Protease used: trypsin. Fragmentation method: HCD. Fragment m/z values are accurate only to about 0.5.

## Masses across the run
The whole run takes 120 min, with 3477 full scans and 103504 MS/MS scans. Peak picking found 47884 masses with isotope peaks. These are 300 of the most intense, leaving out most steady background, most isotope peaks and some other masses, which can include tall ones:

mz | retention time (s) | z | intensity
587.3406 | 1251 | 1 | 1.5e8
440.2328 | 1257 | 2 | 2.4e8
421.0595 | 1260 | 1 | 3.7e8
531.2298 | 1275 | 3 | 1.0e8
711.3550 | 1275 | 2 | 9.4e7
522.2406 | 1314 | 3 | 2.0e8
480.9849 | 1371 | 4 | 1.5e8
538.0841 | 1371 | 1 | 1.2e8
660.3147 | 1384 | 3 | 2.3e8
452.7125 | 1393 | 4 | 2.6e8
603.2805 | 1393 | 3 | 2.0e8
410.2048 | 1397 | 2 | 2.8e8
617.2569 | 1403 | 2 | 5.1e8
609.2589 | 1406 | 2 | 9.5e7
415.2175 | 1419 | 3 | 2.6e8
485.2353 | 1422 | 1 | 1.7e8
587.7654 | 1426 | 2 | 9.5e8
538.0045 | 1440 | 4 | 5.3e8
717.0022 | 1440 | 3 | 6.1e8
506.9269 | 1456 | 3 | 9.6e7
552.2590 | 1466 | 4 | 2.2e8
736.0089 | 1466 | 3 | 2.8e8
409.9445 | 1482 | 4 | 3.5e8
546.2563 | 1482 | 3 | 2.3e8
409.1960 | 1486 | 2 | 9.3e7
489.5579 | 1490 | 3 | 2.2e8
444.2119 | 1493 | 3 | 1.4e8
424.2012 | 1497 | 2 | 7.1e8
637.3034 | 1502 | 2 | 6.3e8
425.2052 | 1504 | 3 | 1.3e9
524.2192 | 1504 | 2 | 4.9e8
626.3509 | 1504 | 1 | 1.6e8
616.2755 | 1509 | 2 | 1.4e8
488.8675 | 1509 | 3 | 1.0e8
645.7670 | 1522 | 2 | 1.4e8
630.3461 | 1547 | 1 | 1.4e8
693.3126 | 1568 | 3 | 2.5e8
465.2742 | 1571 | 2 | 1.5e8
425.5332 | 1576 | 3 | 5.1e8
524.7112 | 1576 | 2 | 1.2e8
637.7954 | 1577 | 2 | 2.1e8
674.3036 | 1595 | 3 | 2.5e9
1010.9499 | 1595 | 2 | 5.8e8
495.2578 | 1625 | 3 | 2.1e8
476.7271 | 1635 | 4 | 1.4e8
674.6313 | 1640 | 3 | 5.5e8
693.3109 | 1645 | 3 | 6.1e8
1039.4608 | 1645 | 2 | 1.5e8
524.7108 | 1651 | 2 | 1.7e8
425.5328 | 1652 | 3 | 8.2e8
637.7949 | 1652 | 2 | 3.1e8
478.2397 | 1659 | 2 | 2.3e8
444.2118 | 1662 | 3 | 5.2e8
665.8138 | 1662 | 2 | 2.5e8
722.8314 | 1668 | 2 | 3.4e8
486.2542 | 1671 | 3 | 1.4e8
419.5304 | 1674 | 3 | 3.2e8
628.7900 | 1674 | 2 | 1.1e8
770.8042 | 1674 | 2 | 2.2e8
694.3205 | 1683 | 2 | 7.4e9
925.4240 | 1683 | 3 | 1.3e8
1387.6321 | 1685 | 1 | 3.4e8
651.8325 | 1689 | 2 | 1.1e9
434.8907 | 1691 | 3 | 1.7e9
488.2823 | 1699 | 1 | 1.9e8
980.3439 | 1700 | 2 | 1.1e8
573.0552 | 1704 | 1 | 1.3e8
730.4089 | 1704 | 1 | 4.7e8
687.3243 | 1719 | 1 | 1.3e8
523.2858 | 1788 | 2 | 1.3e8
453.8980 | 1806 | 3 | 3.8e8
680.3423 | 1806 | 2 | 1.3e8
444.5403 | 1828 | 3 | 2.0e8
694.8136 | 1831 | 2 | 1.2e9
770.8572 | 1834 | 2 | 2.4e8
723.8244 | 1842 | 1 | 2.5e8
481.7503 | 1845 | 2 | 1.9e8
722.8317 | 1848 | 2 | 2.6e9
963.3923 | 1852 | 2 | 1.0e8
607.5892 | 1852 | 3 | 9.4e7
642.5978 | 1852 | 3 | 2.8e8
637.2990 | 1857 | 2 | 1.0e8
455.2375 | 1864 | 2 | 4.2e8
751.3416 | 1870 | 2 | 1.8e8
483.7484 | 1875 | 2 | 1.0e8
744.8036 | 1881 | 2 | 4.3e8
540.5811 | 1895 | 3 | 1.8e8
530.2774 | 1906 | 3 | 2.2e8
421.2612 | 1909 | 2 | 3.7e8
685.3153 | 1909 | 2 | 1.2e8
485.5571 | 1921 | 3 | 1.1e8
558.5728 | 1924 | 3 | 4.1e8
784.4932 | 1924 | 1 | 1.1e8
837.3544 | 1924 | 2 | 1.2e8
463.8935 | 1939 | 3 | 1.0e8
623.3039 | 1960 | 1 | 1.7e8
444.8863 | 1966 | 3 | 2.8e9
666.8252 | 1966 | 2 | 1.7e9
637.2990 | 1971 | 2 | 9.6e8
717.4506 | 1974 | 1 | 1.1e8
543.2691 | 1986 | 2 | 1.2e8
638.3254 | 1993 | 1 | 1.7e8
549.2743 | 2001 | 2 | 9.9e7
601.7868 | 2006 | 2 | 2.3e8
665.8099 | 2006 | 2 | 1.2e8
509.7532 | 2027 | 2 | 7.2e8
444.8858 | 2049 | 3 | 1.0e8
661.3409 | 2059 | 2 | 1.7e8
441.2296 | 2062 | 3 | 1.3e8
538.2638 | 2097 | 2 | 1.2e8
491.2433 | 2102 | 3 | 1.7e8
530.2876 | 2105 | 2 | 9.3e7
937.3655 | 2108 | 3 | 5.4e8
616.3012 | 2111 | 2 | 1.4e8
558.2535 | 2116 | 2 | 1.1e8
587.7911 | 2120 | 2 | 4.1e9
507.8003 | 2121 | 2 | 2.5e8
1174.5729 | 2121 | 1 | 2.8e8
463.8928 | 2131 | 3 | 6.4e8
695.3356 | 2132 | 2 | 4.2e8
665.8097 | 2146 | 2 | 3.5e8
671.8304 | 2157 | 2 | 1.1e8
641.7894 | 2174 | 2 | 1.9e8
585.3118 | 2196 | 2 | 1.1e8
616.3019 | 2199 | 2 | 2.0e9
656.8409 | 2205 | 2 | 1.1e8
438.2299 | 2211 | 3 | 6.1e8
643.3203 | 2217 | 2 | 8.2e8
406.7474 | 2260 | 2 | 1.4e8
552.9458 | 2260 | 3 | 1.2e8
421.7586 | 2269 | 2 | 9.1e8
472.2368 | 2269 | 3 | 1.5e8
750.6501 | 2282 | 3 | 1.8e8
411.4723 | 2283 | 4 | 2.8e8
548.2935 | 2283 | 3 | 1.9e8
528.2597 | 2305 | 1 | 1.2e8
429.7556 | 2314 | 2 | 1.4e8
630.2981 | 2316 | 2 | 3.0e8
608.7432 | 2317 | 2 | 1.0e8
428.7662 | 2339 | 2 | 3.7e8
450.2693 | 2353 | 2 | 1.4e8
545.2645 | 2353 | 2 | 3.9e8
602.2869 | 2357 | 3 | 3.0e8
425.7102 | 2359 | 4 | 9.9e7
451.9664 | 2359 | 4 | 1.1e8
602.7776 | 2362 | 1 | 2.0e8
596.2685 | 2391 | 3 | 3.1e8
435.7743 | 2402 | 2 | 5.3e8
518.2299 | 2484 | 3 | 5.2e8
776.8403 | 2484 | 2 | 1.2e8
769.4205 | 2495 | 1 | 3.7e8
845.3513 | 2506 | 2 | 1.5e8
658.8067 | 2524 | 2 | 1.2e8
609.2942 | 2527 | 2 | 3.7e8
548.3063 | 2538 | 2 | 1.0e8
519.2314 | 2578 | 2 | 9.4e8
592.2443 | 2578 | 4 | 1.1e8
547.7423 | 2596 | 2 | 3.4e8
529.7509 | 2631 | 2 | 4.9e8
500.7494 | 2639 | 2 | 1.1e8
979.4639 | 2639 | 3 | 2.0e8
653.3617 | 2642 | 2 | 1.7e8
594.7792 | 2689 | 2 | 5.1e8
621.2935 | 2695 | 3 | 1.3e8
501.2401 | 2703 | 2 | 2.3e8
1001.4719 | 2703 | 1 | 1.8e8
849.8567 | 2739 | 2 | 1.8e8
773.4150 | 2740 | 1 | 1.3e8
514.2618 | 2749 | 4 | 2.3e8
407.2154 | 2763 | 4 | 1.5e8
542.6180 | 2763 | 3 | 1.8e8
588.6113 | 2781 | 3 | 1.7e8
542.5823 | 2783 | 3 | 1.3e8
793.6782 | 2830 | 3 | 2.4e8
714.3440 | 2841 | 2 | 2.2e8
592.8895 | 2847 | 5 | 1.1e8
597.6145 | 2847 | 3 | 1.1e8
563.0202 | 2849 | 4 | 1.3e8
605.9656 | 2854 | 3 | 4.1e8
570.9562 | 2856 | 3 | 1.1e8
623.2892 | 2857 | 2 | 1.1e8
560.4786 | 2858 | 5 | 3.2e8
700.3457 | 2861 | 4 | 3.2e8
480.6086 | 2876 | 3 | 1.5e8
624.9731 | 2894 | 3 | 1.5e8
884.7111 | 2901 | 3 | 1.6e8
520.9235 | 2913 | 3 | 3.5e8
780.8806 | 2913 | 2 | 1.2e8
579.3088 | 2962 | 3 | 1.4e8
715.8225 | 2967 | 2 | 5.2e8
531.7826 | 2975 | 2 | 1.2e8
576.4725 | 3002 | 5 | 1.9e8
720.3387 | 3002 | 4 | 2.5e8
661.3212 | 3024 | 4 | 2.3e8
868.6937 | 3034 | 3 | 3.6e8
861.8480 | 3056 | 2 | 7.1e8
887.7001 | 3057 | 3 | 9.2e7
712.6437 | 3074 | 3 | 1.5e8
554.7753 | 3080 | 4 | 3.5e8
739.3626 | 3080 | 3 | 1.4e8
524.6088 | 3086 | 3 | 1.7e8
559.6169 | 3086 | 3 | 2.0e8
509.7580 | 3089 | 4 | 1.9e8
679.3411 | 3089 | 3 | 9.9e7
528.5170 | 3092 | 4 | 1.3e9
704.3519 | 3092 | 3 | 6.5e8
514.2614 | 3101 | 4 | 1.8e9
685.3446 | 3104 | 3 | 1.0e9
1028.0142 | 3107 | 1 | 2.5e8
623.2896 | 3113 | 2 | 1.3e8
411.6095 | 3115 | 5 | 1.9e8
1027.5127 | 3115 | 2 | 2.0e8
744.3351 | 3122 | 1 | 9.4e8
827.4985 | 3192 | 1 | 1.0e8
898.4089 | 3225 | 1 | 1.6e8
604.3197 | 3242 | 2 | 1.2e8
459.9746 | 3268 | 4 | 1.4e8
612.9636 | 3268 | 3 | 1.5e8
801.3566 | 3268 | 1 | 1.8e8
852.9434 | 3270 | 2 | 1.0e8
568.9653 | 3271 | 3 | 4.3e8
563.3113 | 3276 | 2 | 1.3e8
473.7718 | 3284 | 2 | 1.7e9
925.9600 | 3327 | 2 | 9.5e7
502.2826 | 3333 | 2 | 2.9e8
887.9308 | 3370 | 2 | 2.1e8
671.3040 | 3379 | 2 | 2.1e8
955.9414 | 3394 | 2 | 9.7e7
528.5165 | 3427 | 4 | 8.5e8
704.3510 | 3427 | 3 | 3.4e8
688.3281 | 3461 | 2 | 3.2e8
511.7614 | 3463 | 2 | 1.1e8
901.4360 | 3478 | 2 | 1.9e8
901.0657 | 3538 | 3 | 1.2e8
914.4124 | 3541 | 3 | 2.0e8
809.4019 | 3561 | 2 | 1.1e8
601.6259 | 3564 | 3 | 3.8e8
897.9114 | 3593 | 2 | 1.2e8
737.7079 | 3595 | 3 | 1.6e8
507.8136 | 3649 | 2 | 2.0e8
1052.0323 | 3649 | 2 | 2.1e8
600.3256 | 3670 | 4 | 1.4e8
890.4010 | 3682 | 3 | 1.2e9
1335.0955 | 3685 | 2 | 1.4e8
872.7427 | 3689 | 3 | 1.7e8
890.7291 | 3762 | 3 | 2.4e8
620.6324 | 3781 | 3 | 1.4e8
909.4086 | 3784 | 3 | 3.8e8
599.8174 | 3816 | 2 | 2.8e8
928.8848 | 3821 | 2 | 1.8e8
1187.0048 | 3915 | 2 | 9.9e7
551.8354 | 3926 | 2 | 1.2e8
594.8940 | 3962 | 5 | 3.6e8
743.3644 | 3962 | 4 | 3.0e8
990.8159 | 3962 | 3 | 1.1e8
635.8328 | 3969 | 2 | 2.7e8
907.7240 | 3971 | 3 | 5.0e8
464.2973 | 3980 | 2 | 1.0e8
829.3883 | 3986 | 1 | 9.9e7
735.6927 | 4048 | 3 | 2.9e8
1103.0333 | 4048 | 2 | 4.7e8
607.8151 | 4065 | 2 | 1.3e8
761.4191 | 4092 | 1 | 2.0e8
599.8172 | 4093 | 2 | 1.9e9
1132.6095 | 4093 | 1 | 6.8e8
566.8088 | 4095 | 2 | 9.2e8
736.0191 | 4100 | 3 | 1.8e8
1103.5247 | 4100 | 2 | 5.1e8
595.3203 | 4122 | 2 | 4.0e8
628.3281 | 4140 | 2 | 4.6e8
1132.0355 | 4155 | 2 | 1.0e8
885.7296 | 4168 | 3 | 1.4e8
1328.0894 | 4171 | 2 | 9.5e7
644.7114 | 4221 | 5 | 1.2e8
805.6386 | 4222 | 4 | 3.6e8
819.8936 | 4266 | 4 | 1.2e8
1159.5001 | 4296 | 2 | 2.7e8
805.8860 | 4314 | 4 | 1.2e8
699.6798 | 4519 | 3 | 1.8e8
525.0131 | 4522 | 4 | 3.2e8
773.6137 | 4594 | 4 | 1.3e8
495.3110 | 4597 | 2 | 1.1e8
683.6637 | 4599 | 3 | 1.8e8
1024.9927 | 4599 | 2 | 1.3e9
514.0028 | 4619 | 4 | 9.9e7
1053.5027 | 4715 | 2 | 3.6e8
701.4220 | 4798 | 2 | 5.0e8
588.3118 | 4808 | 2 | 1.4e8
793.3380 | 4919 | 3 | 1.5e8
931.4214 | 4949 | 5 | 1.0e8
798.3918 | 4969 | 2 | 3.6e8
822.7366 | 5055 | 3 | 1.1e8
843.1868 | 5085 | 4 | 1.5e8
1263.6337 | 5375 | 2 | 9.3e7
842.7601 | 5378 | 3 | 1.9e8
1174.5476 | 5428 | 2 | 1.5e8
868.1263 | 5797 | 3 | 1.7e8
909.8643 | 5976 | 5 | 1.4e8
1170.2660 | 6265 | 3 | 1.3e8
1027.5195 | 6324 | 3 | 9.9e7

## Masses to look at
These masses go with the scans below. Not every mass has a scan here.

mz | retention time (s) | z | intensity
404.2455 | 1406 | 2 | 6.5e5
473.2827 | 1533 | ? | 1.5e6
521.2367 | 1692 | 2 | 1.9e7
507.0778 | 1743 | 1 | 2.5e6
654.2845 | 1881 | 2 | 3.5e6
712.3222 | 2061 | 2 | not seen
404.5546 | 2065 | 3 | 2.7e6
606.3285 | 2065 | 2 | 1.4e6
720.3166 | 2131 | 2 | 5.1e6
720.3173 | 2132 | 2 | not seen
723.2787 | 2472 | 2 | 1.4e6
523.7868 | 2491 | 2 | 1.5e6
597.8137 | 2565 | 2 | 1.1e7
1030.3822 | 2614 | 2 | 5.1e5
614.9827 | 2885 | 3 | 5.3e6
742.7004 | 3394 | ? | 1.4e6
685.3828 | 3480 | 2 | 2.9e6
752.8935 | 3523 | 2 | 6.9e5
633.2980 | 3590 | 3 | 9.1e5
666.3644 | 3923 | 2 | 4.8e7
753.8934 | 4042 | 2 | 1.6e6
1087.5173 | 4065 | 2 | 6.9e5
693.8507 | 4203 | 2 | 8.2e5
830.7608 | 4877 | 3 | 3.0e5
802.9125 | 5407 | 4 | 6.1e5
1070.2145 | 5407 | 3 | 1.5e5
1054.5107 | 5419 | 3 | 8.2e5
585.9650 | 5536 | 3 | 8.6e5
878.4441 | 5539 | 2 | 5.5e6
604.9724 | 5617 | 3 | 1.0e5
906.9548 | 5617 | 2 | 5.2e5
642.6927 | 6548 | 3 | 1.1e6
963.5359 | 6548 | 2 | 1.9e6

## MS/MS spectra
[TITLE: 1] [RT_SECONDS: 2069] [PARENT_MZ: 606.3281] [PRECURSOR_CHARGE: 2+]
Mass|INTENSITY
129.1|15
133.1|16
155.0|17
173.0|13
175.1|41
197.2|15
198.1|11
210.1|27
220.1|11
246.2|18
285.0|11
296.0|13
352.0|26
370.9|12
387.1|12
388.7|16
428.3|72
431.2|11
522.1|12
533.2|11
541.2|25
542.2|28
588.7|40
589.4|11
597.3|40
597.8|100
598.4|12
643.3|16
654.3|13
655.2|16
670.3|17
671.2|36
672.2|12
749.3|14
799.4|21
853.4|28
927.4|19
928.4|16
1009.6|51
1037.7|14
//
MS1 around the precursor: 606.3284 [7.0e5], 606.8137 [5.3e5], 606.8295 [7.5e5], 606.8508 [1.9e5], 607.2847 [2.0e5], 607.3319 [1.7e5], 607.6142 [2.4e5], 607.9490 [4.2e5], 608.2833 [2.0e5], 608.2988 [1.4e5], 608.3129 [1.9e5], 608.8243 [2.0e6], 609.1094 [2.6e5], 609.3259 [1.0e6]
Assignment: QRDAAELPVGR
How sure: near certain
Explained peaks: 428.3 is y4, 175.1 is y1, 597.3 is parent-18^2, 671.2 is b6, 542.2 is b5, 853.4 is a8, 541.2 is y5, 927.4 is y9, 670.3 is y6, 672.2 is b6 M+1, 285.0 is b2

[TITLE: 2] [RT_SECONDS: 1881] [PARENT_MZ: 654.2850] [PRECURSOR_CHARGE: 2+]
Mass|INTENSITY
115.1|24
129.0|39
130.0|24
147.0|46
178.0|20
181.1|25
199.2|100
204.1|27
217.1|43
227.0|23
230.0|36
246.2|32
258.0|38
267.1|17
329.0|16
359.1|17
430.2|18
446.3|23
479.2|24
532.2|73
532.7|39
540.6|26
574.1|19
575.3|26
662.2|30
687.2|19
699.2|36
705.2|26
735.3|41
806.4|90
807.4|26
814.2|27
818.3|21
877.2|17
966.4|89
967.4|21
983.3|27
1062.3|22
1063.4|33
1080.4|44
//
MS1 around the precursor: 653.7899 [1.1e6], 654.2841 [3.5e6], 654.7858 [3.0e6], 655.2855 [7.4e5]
Assignment: EDPC[+57.0215]AC[+57.0215]ESIVK
How sure: likely
Lower-ranked matches: EDPC[+57.0215]AC[+57.0215]ESLVK (long shot)
These differ only by I and L, which have the same mass.
Explained peaks (first sequence): 806.4 is y7, 966.4 is y8, 532.2 is y9^2, 147.0 is y1, 217.1 is a2, 735.3 is y6, 129.0 is y1-18, 1063.4 is y9, 246.2 is y2, 807.4 is y7 M+1, 705.2 is a6, 575.3 is y5, 227.0 is b2-18, 446.3 is y4, 1062.3 is b9, 967.4 is y8 M+1, 359.1 is y3 or y6-18^2

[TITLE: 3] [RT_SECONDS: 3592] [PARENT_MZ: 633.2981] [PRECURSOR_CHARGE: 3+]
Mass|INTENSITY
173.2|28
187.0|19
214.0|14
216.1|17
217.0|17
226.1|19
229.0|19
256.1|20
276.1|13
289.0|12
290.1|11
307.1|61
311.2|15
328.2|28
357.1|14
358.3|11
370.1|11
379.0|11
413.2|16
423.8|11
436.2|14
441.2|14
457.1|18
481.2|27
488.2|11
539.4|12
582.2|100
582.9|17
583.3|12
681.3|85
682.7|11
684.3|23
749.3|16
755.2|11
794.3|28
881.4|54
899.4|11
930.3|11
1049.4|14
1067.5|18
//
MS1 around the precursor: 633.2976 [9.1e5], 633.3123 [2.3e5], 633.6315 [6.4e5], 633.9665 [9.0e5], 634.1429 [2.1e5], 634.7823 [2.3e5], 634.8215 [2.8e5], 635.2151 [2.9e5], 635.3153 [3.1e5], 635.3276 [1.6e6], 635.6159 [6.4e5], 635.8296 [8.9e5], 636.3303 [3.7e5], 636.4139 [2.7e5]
Assignment: VNNLDQFGESVVTM[+57.0215]C[+57.0215]K
How sure: toss-up
Explained peaks: 307.1 is y2, 881.4 is y7, 328.2 is b3, 794.3 is y6, 684.3 is b6, 1067.5 is y9, 311.2 is b3-17, 214.0 is b2, 1049.4 is y9-18, 441.2 is b4

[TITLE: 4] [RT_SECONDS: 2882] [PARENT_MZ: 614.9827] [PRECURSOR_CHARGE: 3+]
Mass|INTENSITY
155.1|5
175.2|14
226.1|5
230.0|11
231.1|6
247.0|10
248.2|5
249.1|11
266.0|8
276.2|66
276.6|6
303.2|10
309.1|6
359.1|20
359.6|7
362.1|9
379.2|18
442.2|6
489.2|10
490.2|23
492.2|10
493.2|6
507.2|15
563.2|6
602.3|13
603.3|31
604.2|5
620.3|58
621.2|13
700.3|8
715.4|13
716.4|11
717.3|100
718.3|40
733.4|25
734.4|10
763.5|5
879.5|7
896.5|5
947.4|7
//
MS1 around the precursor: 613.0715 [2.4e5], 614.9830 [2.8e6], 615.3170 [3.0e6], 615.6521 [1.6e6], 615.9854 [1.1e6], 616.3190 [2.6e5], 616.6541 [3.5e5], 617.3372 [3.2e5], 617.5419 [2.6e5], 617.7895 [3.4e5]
Assignment: QHLQLLYTEPGATDTR
How sure: near certain
Explained peaks: 717.3 is y7, 276.2 is y2, 620.3 is y6 or b5, 718.3 is y7 M+1, 733.4 is b6, 490.2 is b4-17 or b8-18^2, 359.1 is y7^2, 379.2 is b3, 507.2 is b4, 175.2 is y1, 715.4 is b6-18, 602.3 is b5-18 or y6-18, 249.1 is b2-17, 492.2 is y4, 489.2 is b4-18, 734.4 is b6 M+1, 362.1 is b3-17, 266.0 is b2, 700.3 is y7-17, 947.4 is y9, 879.5 is b7-17, 563.2 is y5, 896.5 is b7

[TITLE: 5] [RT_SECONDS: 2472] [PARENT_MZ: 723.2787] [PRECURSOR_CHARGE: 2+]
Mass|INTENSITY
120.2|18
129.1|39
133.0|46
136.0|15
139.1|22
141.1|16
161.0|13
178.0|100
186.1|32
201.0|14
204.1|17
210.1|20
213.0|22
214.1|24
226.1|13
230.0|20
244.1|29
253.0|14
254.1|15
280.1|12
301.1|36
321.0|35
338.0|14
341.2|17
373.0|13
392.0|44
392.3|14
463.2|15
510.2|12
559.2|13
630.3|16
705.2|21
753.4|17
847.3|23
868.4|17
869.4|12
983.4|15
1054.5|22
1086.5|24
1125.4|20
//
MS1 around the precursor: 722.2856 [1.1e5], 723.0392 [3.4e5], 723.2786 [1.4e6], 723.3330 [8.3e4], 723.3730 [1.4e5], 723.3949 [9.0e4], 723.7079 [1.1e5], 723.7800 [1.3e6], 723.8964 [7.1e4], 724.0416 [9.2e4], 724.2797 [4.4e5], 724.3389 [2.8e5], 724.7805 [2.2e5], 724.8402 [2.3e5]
Assignment: C[+57.0215]C[+57.0215]AADDKEGC[+57.0215]FL
How sure: very likely
Explained peaks: 133.0 is a1, 392.0 is b3, 321.0 is b2, 1054.5 is y9, 1125.4 is y10, 120.2 is F immonium, 753.4 is y6, 868.4 is y7, 463.2 is b4, 983.4 is y8

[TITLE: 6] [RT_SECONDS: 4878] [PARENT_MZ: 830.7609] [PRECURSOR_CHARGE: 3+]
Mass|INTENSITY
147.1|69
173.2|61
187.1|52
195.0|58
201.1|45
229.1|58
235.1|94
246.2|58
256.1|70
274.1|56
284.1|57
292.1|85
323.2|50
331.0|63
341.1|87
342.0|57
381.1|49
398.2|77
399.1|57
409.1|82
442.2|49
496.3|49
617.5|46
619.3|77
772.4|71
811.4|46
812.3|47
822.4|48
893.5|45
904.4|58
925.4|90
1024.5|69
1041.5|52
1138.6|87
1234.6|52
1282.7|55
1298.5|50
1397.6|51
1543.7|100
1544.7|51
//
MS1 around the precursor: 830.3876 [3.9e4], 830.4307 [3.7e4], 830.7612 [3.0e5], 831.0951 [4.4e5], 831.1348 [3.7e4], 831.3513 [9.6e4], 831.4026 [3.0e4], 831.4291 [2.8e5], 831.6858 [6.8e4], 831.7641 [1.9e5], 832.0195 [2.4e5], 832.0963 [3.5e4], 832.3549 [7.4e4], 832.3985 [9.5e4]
Assignment: GSEGLGFSIVGGFGSPHGDLPIYVK
How sure: near certain
Explained peaks: 1543.7 is y15, 1138.6 is y10, 409.1 is y3, 619.3 is y5, 772.4 is y15^2, 256.1 is b3-18, 1024.5 is y20^2 or y9-17, 147.1 is y1, 331.0 is b4, 246.2 is y2, 904.4 is y8, 274.1 is b3, 1282.7 is y12, 1041.5 is y9, 1544.7 is y15 M+1, 496.3 is y14^3, 822.4 is b18^2 or y16^2

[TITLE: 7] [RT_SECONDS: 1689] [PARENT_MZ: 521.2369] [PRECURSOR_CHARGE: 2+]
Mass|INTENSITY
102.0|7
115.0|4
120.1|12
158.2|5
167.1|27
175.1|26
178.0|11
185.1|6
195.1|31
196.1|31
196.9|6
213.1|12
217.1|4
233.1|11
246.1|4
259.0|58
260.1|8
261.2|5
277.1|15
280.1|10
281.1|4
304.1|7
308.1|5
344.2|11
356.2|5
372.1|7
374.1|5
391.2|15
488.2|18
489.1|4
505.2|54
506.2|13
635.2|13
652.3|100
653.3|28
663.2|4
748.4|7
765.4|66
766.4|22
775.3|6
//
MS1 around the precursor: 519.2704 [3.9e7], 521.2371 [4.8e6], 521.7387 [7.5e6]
Assignment: EM[+15.9949]IFNSER
How sure: near certain
Explained peaks: 652.3 is y5, 765.4 is y6, 259.0 is b2-18, 505.2 is y4, 653.3 is y5 M+1, 175.1 is y1, 766.4 is y6 M+1, 488.2 is y4-17, 391.2 is y3, 277.1 is b2, 506.2 is y4 M+1, 635.2 is y5-17, 120.1 is F immonium, 102.0 is a1, 304.1 is y2, 372.1 is b3-18, 748.4 is y6-17, 158.2 is y1-17, 489.1 is y4-17 M+1

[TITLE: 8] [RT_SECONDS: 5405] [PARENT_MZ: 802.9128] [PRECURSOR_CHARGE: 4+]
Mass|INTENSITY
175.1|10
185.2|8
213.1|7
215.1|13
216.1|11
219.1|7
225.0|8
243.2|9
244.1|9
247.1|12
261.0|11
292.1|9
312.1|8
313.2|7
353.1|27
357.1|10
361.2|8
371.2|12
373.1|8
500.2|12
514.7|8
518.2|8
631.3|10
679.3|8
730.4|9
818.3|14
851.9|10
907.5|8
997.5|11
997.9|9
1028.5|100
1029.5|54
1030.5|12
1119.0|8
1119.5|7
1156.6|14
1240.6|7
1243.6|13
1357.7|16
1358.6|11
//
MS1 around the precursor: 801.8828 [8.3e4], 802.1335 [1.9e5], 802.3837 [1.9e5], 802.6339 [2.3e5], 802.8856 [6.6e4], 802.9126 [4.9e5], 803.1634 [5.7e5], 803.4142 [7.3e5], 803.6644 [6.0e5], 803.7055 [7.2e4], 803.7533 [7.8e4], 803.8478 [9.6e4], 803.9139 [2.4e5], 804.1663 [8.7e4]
Assignment: ELQFLVLENEYQVFVNSKPIC[+57.0215]QFAHR
How sure: near certain
Explained peaks: 1028.5 is y8, 1029.5 is y8 M+1, 353.1 is b3-18, 1357.7 is y11, 818.3 is y6, 1156.6 is y9, 215.1 is a2, 1243.6 is y10, 371.2 is b3, 500.2 is b4-18, 997.5 is y16^2, 1358.6 is y11 M+1, 851.9 is y14^2, 175.1 is y1, 631.3 is b5, 730.4 is b6, 243.2 is b2, 514.7 is y8^2, 518.2 is b4, 225.0 is b2-18, 1119.0 is y18^2, 312.1 is y2, 679.3 is y11^2, 1240.6 is y20^2

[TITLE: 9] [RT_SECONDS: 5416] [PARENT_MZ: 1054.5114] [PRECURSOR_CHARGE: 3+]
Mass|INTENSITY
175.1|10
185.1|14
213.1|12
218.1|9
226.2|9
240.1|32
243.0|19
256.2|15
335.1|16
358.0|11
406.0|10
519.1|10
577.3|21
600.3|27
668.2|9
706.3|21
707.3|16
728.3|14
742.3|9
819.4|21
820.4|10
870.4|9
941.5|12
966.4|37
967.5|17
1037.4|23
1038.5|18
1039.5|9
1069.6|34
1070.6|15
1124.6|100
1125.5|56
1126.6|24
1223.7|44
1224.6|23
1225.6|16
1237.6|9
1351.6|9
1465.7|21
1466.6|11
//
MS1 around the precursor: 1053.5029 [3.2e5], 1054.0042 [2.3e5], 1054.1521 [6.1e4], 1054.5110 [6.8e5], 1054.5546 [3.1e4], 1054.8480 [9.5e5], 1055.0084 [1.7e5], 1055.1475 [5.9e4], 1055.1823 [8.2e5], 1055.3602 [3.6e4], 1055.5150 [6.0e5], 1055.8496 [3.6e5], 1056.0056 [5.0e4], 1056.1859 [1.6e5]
Assignment: VIEKPTGSEQPAGC[+57.0215]LENQVSAFLEEIC[+57.0215]R
How sure: near certain
Explained peaks: 1124.6 is y9, 1125.5 is y9 M+1, 1223.7 is y10, 966.4 is y7, 1069.6 is b10, 1224.6 is y10 M+1, 1037.4 is y8, 1465.7 is y12, 706.3 is y5, 577.3 is y4, 819.4 is y6, 1038.5 is y8 M+1, 967.5 is y7 M+1, 335.1 is y2, 1070.6 is b10 M+1, 185.1 is a2, 728.3 is b14^2, 941.5 is b9, 213.1 is b2, 1466.6 is y12 M+1, 820.4 is y6 M+1, 175.1 is y1, 1237.6 is b12, 668.2 is b6, 1351.6 is y11

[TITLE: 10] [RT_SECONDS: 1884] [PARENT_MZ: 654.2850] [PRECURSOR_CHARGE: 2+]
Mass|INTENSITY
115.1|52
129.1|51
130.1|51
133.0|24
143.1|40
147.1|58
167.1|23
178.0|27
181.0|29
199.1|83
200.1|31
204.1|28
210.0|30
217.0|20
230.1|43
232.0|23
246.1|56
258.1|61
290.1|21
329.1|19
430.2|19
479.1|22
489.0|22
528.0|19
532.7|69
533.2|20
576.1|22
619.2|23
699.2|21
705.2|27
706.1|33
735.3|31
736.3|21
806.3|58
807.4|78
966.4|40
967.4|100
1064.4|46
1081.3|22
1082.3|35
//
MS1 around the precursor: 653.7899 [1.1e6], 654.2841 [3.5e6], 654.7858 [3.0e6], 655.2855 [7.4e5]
Assignment: EDPC[+57.0215]AC[+57.0215]ESIVK
How sure: likely
Lower-ranked matches: EDPC[+57.0215]AC[+57.0215]ESLVK (long shot)
These differ only by I and L, which have the same mass.
Explained peaks (first sequence): 532.7 is y9^2, 147.1 is y1, 806.3 is y7, 246.1 is y2, 129.1 is y1-18, 966.4 is y8, 735.3 is y6, 705.2 is a6, 217.0 is a2

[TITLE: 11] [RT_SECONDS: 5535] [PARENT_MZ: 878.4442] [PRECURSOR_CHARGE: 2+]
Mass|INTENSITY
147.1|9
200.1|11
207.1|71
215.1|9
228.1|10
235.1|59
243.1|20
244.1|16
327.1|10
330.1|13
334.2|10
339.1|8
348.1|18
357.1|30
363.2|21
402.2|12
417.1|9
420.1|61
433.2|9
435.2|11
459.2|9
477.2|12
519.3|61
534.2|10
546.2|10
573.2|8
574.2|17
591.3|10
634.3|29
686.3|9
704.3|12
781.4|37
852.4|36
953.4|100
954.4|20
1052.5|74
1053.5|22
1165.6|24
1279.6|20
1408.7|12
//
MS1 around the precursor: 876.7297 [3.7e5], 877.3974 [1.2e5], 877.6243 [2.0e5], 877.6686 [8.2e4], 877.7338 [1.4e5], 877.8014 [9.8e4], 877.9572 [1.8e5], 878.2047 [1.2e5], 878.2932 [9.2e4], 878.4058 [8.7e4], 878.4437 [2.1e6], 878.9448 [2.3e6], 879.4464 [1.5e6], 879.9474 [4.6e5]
Assignment: SFLENLVTAFDVGSEK
How sure: near certain
Explained peaks: 953.4 is y9, 1052.5 is y10, 207.1 is a2, 519.3 is y5, 420.1 is y4, 235.1 is b2, 781.4 is y7, 852.4 is y8, 634.3 is y6, 1165.6 is y11, 1053.5 is y10 M+1, 363.2 is y3, 954.4 is y9 M+1, 1279.6 is y12, 348.1 is b3, 574.2 is b5-17, 330.1 is b3-18, 1408.7 is y13, 704.3 is b6, 402.2 is y4-18, 477.2 is b4, 591.3 is b5, 686.3 is b6-18, 459.2 is b4-18, 147.1 is y1, 573.2 is b5-18

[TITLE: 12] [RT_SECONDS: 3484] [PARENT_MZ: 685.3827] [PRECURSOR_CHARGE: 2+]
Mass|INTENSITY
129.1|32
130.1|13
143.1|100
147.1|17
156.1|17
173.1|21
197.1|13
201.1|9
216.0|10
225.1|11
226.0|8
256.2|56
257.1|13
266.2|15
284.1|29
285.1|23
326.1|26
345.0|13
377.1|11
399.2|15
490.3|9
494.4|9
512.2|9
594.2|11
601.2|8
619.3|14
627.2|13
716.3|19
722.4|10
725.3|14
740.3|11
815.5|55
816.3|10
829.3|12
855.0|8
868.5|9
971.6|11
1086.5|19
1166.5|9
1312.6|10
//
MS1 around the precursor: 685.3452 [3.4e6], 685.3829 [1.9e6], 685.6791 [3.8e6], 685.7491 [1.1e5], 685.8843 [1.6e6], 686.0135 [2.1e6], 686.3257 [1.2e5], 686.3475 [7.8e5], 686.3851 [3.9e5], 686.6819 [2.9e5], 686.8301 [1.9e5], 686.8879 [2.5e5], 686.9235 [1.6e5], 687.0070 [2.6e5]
Assignment: [+57.0215]-IIDGVPVEITEK
How sure: likely
Explained peaks: 143.1 is a1, 256.2 is a2, 815.5 is y7, 129.1 is y1-18, 284.1 is b2, 1086.5 is y10, 147.1 is y1, 266.2 is b2-18, 399.2 is b3, 619.3 is y5, 971.6 is y9, 377.1 is y3, 816.3 is y7 M+1, 490.3 is y4, 601.2 is y5-18

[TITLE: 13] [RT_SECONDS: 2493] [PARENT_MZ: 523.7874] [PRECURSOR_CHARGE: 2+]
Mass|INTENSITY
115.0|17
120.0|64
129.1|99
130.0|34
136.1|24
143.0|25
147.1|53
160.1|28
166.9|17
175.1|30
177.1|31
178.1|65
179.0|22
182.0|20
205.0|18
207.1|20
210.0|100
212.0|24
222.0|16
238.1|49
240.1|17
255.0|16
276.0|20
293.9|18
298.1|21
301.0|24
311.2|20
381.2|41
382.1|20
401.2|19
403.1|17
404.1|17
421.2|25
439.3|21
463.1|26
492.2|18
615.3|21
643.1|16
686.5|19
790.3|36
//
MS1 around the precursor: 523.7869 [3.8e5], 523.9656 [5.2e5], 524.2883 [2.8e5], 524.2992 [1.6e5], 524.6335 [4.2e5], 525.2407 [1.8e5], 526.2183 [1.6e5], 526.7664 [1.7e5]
Assignment: KQFYVSFK
How sure: near certain
Explained peaks: 129.1 is y1-18, 120.0 is F immonium, 147.1 is y1, 381.2 is y3, 790.3 is y6, 136.1 is Y immonium, 293.9 is y2, 240.1 is b2-17, 643.1 is y5

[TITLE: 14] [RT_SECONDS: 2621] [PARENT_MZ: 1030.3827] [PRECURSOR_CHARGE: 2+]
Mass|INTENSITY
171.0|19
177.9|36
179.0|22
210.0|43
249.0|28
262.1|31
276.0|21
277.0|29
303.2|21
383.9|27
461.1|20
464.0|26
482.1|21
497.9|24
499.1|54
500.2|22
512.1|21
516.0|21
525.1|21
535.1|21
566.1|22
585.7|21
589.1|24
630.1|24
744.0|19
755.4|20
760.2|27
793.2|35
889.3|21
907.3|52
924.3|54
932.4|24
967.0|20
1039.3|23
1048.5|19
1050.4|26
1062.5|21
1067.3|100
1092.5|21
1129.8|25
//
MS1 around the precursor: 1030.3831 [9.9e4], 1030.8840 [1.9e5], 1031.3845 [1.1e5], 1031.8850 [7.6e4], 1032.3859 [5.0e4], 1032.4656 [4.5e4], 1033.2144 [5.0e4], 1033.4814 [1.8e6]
Assignment: TC[+57.0215]AC[+57.0215]HYNC[+57.0215]PGDNDIFES
How sure: likely
Explained peaks: 1067.3 is b8, 907.3 is b7, 793.2 is b6, 262.1 is b2, 1050.4 is b8-17, 630.1 is b5, 1039.3 is a8, 889.3 is b7-18

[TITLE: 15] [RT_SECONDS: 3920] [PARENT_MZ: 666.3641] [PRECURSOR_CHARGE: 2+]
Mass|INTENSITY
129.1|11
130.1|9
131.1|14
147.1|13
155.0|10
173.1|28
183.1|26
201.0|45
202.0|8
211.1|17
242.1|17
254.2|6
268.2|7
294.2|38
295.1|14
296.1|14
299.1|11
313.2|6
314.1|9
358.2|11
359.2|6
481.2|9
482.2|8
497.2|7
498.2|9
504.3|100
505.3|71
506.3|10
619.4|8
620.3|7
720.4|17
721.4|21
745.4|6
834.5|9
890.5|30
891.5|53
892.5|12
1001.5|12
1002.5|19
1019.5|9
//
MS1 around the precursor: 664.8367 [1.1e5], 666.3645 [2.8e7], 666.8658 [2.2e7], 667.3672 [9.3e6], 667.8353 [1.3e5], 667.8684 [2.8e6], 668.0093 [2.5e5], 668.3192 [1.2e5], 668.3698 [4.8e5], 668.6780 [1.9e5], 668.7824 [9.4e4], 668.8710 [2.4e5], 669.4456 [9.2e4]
Assignment: EALQGITDPLFK
How sure: near certain
Explained peaks: 504.3 is y4, 201.0 is b2, 294.2 is y2, 890.5 is y8, 173.1 is a2, 183.1 is b2-18, 720.4 is y6, 296.1 is b3-18, 147.1 is y1, 1001.5 is y9-17, 129.1 is y1-18, 314.1 is b3, 481.2 is b5-18, 619.4 is y5

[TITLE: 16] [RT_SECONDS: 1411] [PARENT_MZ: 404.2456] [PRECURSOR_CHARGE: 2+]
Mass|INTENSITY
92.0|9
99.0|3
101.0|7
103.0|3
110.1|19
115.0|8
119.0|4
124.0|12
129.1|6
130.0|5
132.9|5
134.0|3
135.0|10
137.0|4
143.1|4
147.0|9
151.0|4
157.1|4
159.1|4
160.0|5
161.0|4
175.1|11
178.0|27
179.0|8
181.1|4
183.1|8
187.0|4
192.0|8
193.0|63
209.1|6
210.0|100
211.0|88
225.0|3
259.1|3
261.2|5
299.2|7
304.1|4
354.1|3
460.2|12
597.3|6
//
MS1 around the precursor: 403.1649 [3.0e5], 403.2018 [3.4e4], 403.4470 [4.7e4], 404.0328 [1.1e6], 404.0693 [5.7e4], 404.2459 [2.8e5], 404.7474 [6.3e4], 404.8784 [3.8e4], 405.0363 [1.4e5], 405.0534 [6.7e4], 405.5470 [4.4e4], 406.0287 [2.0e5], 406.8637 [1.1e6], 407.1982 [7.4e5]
Assignment: PLHALTR
How sure: very likely
Explained peaks: 210.0 is b4^2, 193.0 is b2-18, 110.1 is H immonium, 460.2 is y4, 175.1 is y1, 183.1 is a2, 597.3 is y5, 157.1 is y1-18, 259.1 is y2-17

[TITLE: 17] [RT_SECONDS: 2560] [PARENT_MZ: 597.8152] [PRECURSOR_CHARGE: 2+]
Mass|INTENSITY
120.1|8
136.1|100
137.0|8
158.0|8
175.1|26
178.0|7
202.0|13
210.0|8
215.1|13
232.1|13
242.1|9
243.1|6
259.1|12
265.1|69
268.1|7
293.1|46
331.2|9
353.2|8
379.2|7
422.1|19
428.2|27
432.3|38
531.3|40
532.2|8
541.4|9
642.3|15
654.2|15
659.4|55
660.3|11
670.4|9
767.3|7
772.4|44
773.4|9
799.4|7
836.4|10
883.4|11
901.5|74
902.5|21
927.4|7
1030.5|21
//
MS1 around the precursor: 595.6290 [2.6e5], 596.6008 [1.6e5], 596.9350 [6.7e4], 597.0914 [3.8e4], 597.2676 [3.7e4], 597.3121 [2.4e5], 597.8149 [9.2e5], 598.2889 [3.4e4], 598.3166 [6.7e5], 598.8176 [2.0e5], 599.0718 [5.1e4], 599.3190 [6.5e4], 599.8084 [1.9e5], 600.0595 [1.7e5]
Compared with scan 1, this peptide measures about 17.03 Da lighter. The peaks in common include that scan's y1, y4, y5, y6 and y9. Shifted by that mass: scan 1's b2 to 268.1, b6 to 654.2.
Assignment: [-17.0265]-QRDAAELPVGR
How sure: near certain
Explained peaks: 428.2 is y4, 175.1 is y1, 654.2 is b6, 215.1 is y2-17, 232.1 is y2, 836.4 is a8, 541.4 is y5, 331.2 is y3, 670.4 is y6, 158.0 is y1-17, 927.4 is y9, 268.1 is b2, 767.3 is b7

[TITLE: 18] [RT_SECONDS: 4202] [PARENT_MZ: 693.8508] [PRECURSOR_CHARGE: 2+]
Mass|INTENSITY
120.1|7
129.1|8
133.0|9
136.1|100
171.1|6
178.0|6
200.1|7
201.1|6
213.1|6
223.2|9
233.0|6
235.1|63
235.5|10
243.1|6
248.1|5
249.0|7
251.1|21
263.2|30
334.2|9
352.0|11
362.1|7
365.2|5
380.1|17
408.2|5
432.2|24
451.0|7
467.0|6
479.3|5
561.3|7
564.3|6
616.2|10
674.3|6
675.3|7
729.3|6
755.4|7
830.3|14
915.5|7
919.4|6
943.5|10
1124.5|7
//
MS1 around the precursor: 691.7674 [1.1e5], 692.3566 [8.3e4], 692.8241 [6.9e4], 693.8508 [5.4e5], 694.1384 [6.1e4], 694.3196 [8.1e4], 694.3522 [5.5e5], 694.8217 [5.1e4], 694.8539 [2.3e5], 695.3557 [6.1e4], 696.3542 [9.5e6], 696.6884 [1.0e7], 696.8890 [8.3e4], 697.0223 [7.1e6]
Assignment: YVTSYVLEHLY
How sure: near certain
Explained peaks: 235.1 is a2, 263.2 is b2, 432.2 is y3, 1124.5 is y9, 755.4 is y6-18, 561.3 is y4, 674.3 is y5

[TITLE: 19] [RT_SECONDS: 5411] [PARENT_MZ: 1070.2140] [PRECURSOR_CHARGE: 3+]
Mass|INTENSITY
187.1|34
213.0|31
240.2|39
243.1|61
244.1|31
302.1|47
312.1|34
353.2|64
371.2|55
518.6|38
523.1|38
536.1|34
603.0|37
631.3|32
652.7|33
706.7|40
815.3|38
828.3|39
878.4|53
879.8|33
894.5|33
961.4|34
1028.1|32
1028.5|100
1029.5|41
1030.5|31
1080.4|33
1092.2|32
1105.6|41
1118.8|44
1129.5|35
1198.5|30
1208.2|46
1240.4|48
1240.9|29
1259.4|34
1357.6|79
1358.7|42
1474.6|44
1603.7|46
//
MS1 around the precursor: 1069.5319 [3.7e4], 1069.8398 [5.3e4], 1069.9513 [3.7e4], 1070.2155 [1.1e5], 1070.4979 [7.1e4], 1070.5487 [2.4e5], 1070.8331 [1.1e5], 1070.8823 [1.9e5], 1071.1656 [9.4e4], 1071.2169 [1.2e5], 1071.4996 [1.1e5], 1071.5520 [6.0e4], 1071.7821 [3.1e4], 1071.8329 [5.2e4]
Same neutral mass as scan 8, at another charge and at about the same time. Recurring here: that scan's b2, b3, b5, y2, y8, y11, y18^2 and y20^2.
Assignment: ELQFLVLENEYQVFVNSKPIC[+57.0215]QFAHR
How sure: very likely
Explained peaks: 1028.5 is y8, 1357.6 is y11, 353.2 is b3-18, 243.1 is b2, 371.2 is b3, 1240.4 is y20^2, 1603.7 is y13, 1118.8 is y18^2, 1358.7 is y11 M+1, 1029.5 is y8 M+1, 312.1 is y2, 631.3 is b5

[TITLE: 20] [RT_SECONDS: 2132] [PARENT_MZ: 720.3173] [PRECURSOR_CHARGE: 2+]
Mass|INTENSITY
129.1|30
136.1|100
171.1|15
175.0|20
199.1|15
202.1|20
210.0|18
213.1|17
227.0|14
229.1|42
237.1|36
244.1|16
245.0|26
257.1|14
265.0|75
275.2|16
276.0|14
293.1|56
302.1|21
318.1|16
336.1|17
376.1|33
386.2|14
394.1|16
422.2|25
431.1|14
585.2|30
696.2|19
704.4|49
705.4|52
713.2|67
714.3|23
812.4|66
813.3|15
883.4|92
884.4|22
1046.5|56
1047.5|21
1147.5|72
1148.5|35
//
Assignment: YETYAVQYSC[+57.0215]R
How sure: near certain
Explained peaks: 883.4 is y7, 265.0 is a2, 1147.5 is y9, 713.2 is y5, 812.4 is y6, 1046.5 is y8, 293.1 is b2, 1148.5 is y9 M+1, 376.1 is b3-18, 585.2 is y4, 422.2 is y3, 714.3 is y5 M+1, 884.4 is y7 M+1, 1047.5 is y8 M+1, 175.0 is y1, 696.2 is y5-17, 275.2 is b2-18, 318.1 is y2-17, 394.1 is b3, 813.3 is y6 M+1

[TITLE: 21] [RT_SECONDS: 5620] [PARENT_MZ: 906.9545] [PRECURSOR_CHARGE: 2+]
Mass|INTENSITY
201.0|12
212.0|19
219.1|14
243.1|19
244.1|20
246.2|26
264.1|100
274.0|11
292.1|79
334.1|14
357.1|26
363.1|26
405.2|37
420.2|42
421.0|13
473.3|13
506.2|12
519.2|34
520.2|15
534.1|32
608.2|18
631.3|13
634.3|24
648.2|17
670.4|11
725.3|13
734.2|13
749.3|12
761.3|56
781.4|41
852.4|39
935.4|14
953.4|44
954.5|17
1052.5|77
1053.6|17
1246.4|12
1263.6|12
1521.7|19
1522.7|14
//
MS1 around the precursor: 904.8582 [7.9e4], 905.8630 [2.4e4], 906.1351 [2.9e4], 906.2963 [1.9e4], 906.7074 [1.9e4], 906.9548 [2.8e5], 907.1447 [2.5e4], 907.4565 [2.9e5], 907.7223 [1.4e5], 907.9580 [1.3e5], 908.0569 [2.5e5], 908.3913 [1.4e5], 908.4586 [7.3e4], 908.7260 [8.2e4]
Against scan 11, this peptide measures about 57.02 Da heavier. Recurring here: scan 11's y3, y4, y5, y6, y7, y8, y9 and y10. Shifted by that mass: that scan's b2 to 292.1, b3 to 405.2, b4 to 534.1, b5 to 648.2, b6 to 761.3.
Assignment: [+57.0215]-SFLENLVTAFDVGSEK
How sure: likely
Explained peaks: 264.1 is a2, 292.1 is b2, 1052.5 is y10, 761.3 is b6, 953.4 is y9, 420.2 is y4, 781.4 is y7, 852.4 is y8, 405.2 is b3, 519.2 is y5, 534.1 is b4, 363.1 is y3, 634.3 is y6, 1521.7 is y14, 648.2 is b5, 954.5 is y9 M+1, 1053.6 is y10 M+1, 520.2 is y5 M+1, 1522.7 is y14 M+1, 935.4 is y9-18, 631.3 is b5-17 or y12-18^2, 506.2 is a4, 274.0 is b2-18

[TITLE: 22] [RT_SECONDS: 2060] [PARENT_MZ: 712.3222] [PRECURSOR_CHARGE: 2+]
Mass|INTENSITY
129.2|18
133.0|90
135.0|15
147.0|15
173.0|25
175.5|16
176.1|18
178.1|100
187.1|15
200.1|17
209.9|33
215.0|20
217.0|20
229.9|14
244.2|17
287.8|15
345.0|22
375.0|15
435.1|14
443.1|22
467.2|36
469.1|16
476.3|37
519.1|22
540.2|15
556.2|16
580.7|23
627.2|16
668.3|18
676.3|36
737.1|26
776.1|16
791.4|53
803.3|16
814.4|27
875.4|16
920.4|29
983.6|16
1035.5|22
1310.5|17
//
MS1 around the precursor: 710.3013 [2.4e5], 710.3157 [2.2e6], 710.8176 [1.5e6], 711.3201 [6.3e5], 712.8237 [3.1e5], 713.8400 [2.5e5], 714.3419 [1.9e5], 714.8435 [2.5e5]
Assignment: LDC[+57.0215]DEDTVSTIR
How sure: near certain
Explained peaks: 791.4 is y7, 476.3 is y4, 676.3 is y6, 920.4 is y8, 1035.5 is y9, 1310.5 is y11

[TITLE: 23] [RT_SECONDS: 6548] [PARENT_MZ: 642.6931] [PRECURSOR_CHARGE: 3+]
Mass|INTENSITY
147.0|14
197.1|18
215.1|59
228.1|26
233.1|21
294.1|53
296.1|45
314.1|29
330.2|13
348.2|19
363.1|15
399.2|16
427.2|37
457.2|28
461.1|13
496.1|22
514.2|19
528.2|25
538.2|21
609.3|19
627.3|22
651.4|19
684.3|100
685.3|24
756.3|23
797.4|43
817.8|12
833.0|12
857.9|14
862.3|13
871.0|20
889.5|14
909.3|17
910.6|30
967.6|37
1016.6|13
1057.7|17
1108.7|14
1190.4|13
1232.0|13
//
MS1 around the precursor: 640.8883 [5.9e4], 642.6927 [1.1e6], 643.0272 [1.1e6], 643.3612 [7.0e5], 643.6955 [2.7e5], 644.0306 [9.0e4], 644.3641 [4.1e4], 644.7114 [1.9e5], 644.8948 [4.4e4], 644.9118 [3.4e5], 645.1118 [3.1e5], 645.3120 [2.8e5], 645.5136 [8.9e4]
Assignment: ELPSEISIFLLGVAYFK
How sure: near certain
Explained peaks: 684.3 is y6, 215.1 is a2, 294.1 is y2, 797.4 is y7, 427.2 is b4, 910.6 is y8, 314.1 is y5^2, 457.2 is y3, 528.2 is y4, 685.3 is y6 M+1, 756.3 is b7, 627.3 is y5, 538.2 is b5-18, 651.4 is b6-18, 609.3 is y5-18, 1057.7 is y9, 399.2 is a4 or y7^2, 147.0 is y1, 1016.6 is b9

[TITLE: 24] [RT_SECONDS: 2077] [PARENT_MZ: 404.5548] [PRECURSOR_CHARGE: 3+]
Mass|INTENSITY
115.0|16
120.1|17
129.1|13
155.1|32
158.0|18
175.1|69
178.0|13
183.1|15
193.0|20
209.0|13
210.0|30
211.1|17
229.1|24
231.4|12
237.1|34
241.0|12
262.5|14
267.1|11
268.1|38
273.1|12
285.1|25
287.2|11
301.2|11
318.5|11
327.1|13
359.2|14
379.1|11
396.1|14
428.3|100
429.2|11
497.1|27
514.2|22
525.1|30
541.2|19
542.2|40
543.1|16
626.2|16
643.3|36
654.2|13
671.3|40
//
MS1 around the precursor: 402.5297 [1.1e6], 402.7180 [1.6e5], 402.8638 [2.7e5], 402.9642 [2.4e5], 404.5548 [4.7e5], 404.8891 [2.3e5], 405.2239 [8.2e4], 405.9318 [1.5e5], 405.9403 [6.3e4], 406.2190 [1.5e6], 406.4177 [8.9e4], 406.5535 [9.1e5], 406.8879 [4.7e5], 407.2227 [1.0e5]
The same neutral mass as scan 1, in a different charge state and at about the same time. Recurring here: scan 1's b2, b6, y1, y4 and y5.
Assignment: QRDAAELPVGR
How sure: near certain
Explained peaks: 428.3 is y4, 175.1 is y1, 542.2 is b5 or y10^2, 671.3 is b6, 268.1 is b2-17, 285.1 is b2, 541.2 is y5, 158.0 is y1-17, 429.2 is y4 M+1, 267.1 is b2-18

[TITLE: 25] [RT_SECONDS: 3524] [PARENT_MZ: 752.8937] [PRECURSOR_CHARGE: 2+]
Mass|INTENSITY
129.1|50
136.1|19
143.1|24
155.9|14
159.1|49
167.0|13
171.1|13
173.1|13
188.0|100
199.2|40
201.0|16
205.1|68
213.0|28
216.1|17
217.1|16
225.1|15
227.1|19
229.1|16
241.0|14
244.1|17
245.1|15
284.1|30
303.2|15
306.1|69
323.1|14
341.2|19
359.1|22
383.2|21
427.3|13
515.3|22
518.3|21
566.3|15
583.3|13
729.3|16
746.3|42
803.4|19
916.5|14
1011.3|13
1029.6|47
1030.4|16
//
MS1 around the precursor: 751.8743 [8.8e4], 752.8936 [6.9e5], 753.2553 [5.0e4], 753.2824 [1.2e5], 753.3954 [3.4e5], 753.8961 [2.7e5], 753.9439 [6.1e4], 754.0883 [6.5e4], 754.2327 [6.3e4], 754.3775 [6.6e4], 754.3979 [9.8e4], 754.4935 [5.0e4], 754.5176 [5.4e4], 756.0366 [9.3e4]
Assignment: LLNNKYPDAVATW
How sure: near certain
Explained peaks: 188.0 is y1-17, 306.1 is y2, 205.1 is y1, 159.1 is W immonium, 1029.6 is b9, 746.3 is b6, 199.2 is a2, 515.3 is b9^2, 359.1 is y3-18, 341.2 is b3, 136.1 is Y immonium, 227.1 is b2, 729.3 is b6-17, 566.3 is b5-17, 323.1 is b3-18, 583.3 is b5

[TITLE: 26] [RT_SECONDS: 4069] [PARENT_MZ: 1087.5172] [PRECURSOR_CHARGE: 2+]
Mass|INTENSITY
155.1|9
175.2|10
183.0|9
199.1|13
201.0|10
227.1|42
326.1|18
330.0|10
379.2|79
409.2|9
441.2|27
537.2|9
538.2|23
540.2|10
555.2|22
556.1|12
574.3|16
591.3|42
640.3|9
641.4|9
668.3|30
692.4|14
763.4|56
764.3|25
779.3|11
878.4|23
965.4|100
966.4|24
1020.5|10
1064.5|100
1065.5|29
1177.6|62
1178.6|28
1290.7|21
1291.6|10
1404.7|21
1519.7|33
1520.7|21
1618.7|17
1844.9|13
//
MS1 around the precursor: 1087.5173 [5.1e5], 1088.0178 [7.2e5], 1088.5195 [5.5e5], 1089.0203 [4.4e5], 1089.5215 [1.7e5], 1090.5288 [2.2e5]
Assignment: EAEPEVDNLLVSDATPDGFR
How sure: near certain
Explained peaks: 965.4 is y9, 1064.5 is y10, 379.2 is y3, 1177.6 is y11, 763.4 is y7, 591.3 is y5, 1519.7 is y14, 1065.5 is y10 M+1, 1178.6 is y11 M+1, 764.3 is y7 M+1, 966.4 is y9 M+1, 878.4 is y8, 538.2 is b5-18, 1520.7 is y14 M+1, 1290.7 is y12, 1404.7 is y13, 1618.7 is y15, 574.3 is y5-17, 692.4 is y6, 1844.9 is y17, 175.2 is y1, 201.0 is b2, 1291.6 is y12 M+1, 330.0 is b3, 183.0 is b2-18, 409.2 is b4-18

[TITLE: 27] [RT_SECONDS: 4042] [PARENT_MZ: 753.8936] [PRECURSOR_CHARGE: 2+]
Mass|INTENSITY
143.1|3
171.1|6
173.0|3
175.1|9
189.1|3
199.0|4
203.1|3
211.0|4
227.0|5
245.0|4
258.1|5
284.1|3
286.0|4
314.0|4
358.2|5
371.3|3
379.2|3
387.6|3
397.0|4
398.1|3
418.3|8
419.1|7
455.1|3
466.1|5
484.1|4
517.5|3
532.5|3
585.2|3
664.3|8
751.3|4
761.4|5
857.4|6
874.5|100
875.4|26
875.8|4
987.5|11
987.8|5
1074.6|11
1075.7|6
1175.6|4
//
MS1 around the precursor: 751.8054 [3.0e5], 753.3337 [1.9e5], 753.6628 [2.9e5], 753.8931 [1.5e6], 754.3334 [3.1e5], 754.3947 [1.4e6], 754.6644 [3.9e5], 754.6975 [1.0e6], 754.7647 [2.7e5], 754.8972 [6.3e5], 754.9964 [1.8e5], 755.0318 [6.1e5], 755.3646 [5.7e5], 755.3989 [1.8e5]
Assignment: EDSTSLPLFVGSVR
How sure: near certain
Explained peaks: 874.5 is y8, 875.4 is y8 M+1, 987.5 is y9, 1074.6 is y10, 175.1 is y1, 664.3 is y6, 418.3 is y4, 857.4 is y8-17, 1075.7 is y10 M+1, 227.0 is b2-18, 245.0 is b2, 314.0 is b3-18, 1175.6 is y11

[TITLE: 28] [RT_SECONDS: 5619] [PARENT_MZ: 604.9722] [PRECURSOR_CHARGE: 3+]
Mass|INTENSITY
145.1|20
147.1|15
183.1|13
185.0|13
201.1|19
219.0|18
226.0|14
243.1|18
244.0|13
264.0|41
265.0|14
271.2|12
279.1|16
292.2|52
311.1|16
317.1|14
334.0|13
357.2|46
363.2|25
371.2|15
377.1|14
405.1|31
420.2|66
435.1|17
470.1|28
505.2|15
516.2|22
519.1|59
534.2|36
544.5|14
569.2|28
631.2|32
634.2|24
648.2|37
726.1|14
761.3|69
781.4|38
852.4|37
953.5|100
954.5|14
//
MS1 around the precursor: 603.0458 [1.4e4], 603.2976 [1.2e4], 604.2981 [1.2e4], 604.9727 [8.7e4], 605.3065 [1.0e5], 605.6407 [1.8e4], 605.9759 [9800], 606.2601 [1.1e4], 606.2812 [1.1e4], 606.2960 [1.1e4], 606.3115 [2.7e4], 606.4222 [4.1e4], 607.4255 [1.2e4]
Compared with scan 11, the neutral mass is about 57.02 Da heavier. Shared peaks include scan 11's y1, y3, y4, y5, y6, y7, y8 and y9. Moved by the same mass: scan 11's b2 to 292.2, b3 to 405.1, b4 to 534.2, b5 to 648.2.
Assignment: [+57.0215]-SFLENLVTAFDVGSEK
How sure: very likely
Explained peaks: 953.5 is y9, 761.3 is b6 or y14^2, 420.2 is y4, 519.1 is y5, 292.2 is b2, 264.0 is a2, 781.4 is y7, 648.2 is b5, 852.4 is y8, 534.2 is b4, 631.2 is b5-17 or y12-18^2, 405.1 is b3, 363.2 is y3, 634.2 is y6, 516.2 is b4-18, 145.1 is b1, 147.1 is y1, 377.1 is a3, 726.1 is b13^2, 954.5 is y9 M+1

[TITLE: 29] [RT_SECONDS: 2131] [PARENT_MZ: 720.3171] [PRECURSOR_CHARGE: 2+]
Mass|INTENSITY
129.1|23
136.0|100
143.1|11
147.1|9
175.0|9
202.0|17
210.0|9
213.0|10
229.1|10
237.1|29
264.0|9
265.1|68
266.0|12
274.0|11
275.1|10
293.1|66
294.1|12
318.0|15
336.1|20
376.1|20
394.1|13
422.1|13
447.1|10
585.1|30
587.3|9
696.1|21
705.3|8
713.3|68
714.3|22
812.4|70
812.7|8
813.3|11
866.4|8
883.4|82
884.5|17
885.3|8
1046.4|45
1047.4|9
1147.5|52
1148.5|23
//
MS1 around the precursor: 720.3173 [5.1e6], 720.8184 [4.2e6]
The same precursor as scan 20 and at about the same time. Shared peaks include scan 20's y1, y3, y4, y5, y6, y7, y8 and y9.
Assignment: YETYAVQYSC[+57.0215]R
How sure: near certain
Explained peaks: 883.4 is y7, 812.4 is y6, 265.1 is a2, 713.3 is y5, 293.1 is b2, 1147.5 is y9, 1046.4 is y8, 585.1 is y4, 1148.5 is y9 M+1, 714.3 is y5 M+1, 376.1 is b3-18, 884.5 is y7 M+1, 318.0 is y2-17, 394.1 is b3, 422.1 is y3, 1047.4 is y8 M+1, 175.0 is y1, 866.4 is y7-17

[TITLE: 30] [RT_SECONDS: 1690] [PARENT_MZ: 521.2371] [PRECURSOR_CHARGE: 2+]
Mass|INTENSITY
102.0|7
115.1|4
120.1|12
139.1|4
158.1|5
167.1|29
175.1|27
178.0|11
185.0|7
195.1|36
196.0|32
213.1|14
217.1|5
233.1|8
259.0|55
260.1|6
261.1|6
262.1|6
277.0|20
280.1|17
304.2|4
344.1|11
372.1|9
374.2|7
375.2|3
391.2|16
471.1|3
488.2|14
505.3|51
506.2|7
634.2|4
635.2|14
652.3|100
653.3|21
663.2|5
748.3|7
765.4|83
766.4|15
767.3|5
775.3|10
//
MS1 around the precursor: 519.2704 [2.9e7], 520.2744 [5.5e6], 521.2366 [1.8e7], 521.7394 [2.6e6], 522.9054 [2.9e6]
The same precursor as scan 7 and at about the same time. The peaks in common include scan 7's b2, y1, y2, y3, y4, y5 and y6.
Assignment: EM[+15.9949]IFNSER
How sure: near certain
Explained peaks: 652.3 is y5, 765.4 is y6, 259.0 is b2-18, 505.3 is y4, 175.1 is y1, 653.3 is y5 M+1, 277.0 is b2, 391.2 is y3, 766.4 is y6 M+1, 488.2 is y4-17, 635.2 is y5-17, 120.1 is F immonium, 372.1 is b3-18, 102.0 is a1, 506.2 is y4 M+1, 748.3 is y6-17, 158.1 is y1-17, 304.2 is y2

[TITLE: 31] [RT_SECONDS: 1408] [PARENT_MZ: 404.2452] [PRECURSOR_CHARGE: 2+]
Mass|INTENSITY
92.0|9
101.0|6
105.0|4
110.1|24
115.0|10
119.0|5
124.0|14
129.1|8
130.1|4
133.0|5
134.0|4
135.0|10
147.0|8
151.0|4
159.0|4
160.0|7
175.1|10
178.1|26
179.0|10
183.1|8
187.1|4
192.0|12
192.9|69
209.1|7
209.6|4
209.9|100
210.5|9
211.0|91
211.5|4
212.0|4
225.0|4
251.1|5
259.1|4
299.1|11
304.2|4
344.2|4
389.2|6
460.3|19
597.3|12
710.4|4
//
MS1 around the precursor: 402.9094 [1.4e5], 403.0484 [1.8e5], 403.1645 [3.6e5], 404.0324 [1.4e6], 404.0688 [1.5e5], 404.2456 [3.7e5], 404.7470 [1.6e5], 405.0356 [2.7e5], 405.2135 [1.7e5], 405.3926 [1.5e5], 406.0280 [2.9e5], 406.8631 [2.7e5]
The same precursor as scan 16 and at about the same time. The peaks in common include that scan's b4^2, y1, y4 and y5.
Assignment: PLHALTR
How sure: near certain
Explained peaks: 209.9 is b4^2, 110.1 is H immonium, 460.3 is y4, 597.3 is y5, 299.1 is y5^2, 175.1 is y1, 183.1 is a2, 389.2 is y3, 259.1 is y2-17, 710.4 is y6

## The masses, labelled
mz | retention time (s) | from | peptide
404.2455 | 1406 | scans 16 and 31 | PLHALTR
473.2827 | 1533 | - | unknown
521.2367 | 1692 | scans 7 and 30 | EM[+15.9949]IFNSER
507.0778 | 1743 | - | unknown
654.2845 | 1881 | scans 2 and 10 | EDPC[+57.0215]AC[+57.0215]ESIVK (I or L uncertain)
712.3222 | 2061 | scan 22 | LDC[+57.0215]DEDTVSTIR
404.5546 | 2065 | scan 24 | QRDAAELPVGR
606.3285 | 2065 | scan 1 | QRDAAELPVGR
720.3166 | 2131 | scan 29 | YETYAVQYSC[+57.0215]R
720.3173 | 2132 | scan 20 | YETYAVQYSC[+57.0215]R
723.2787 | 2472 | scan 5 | C[+57.0215]C[+57.0215]AADDKEGC[+57.0215]FL
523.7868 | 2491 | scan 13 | KQFYVSFK
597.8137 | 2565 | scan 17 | [-17.0265]-QRDAAELPVGR
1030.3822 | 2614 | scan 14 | TC[+57.0215]AC[+57.0215]HYNC[+57.0215]PGDNDIFES (uncertain)
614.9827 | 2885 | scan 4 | QHLQLLYTEPGATDTR
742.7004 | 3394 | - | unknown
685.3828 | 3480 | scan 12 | [+57.0215]-IIDGVPVEITEK (uncertain)
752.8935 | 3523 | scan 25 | LLNNKYPDAVATW
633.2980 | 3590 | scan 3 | VNNLDQFGESVVTM[+57.0215]C[+57.0215]K (only a guess)
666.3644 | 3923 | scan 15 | EALQGITDPLFK
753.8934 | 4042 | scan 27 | EDSTSLPLFVGSVR
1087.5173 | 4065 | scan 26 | EAEPEVDNLLVSDATPDGFR
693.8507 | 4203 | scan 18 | YVTSYVLEHLY
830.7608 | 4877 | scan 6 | GSEGLGFSIVGGFGSPHGDLPIYVK
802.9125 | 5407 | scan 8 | ELQFLVLENEYQVFVNSKPIC[+57.0215]QFAHR
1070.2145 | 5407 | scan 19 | ELQFLVLENEYQVFVNSKPIC[+57.0215]QFAHR
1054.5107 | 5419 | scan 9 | VIEKPTGSEQPAGC[+57.0215]LENQVSAFLEEIC[+57.0215]R
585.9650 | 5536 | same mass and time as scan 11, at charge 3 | SFLENLVTAFDVGSEK
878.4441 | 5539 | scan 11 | SFLENLVTAFDVGSEK
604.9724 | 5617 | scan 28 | [+57.0215]-SFLENLVTAFDVGSEK
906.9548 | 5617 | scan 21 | [+57.0215]-SFLENLVTAFDVGSEK (uncertain)
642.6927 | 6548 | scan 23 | ELPSEISIFLLGVAYFK
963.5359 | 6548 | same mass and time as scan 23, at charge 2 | ELPSEISIFLLGVAYFK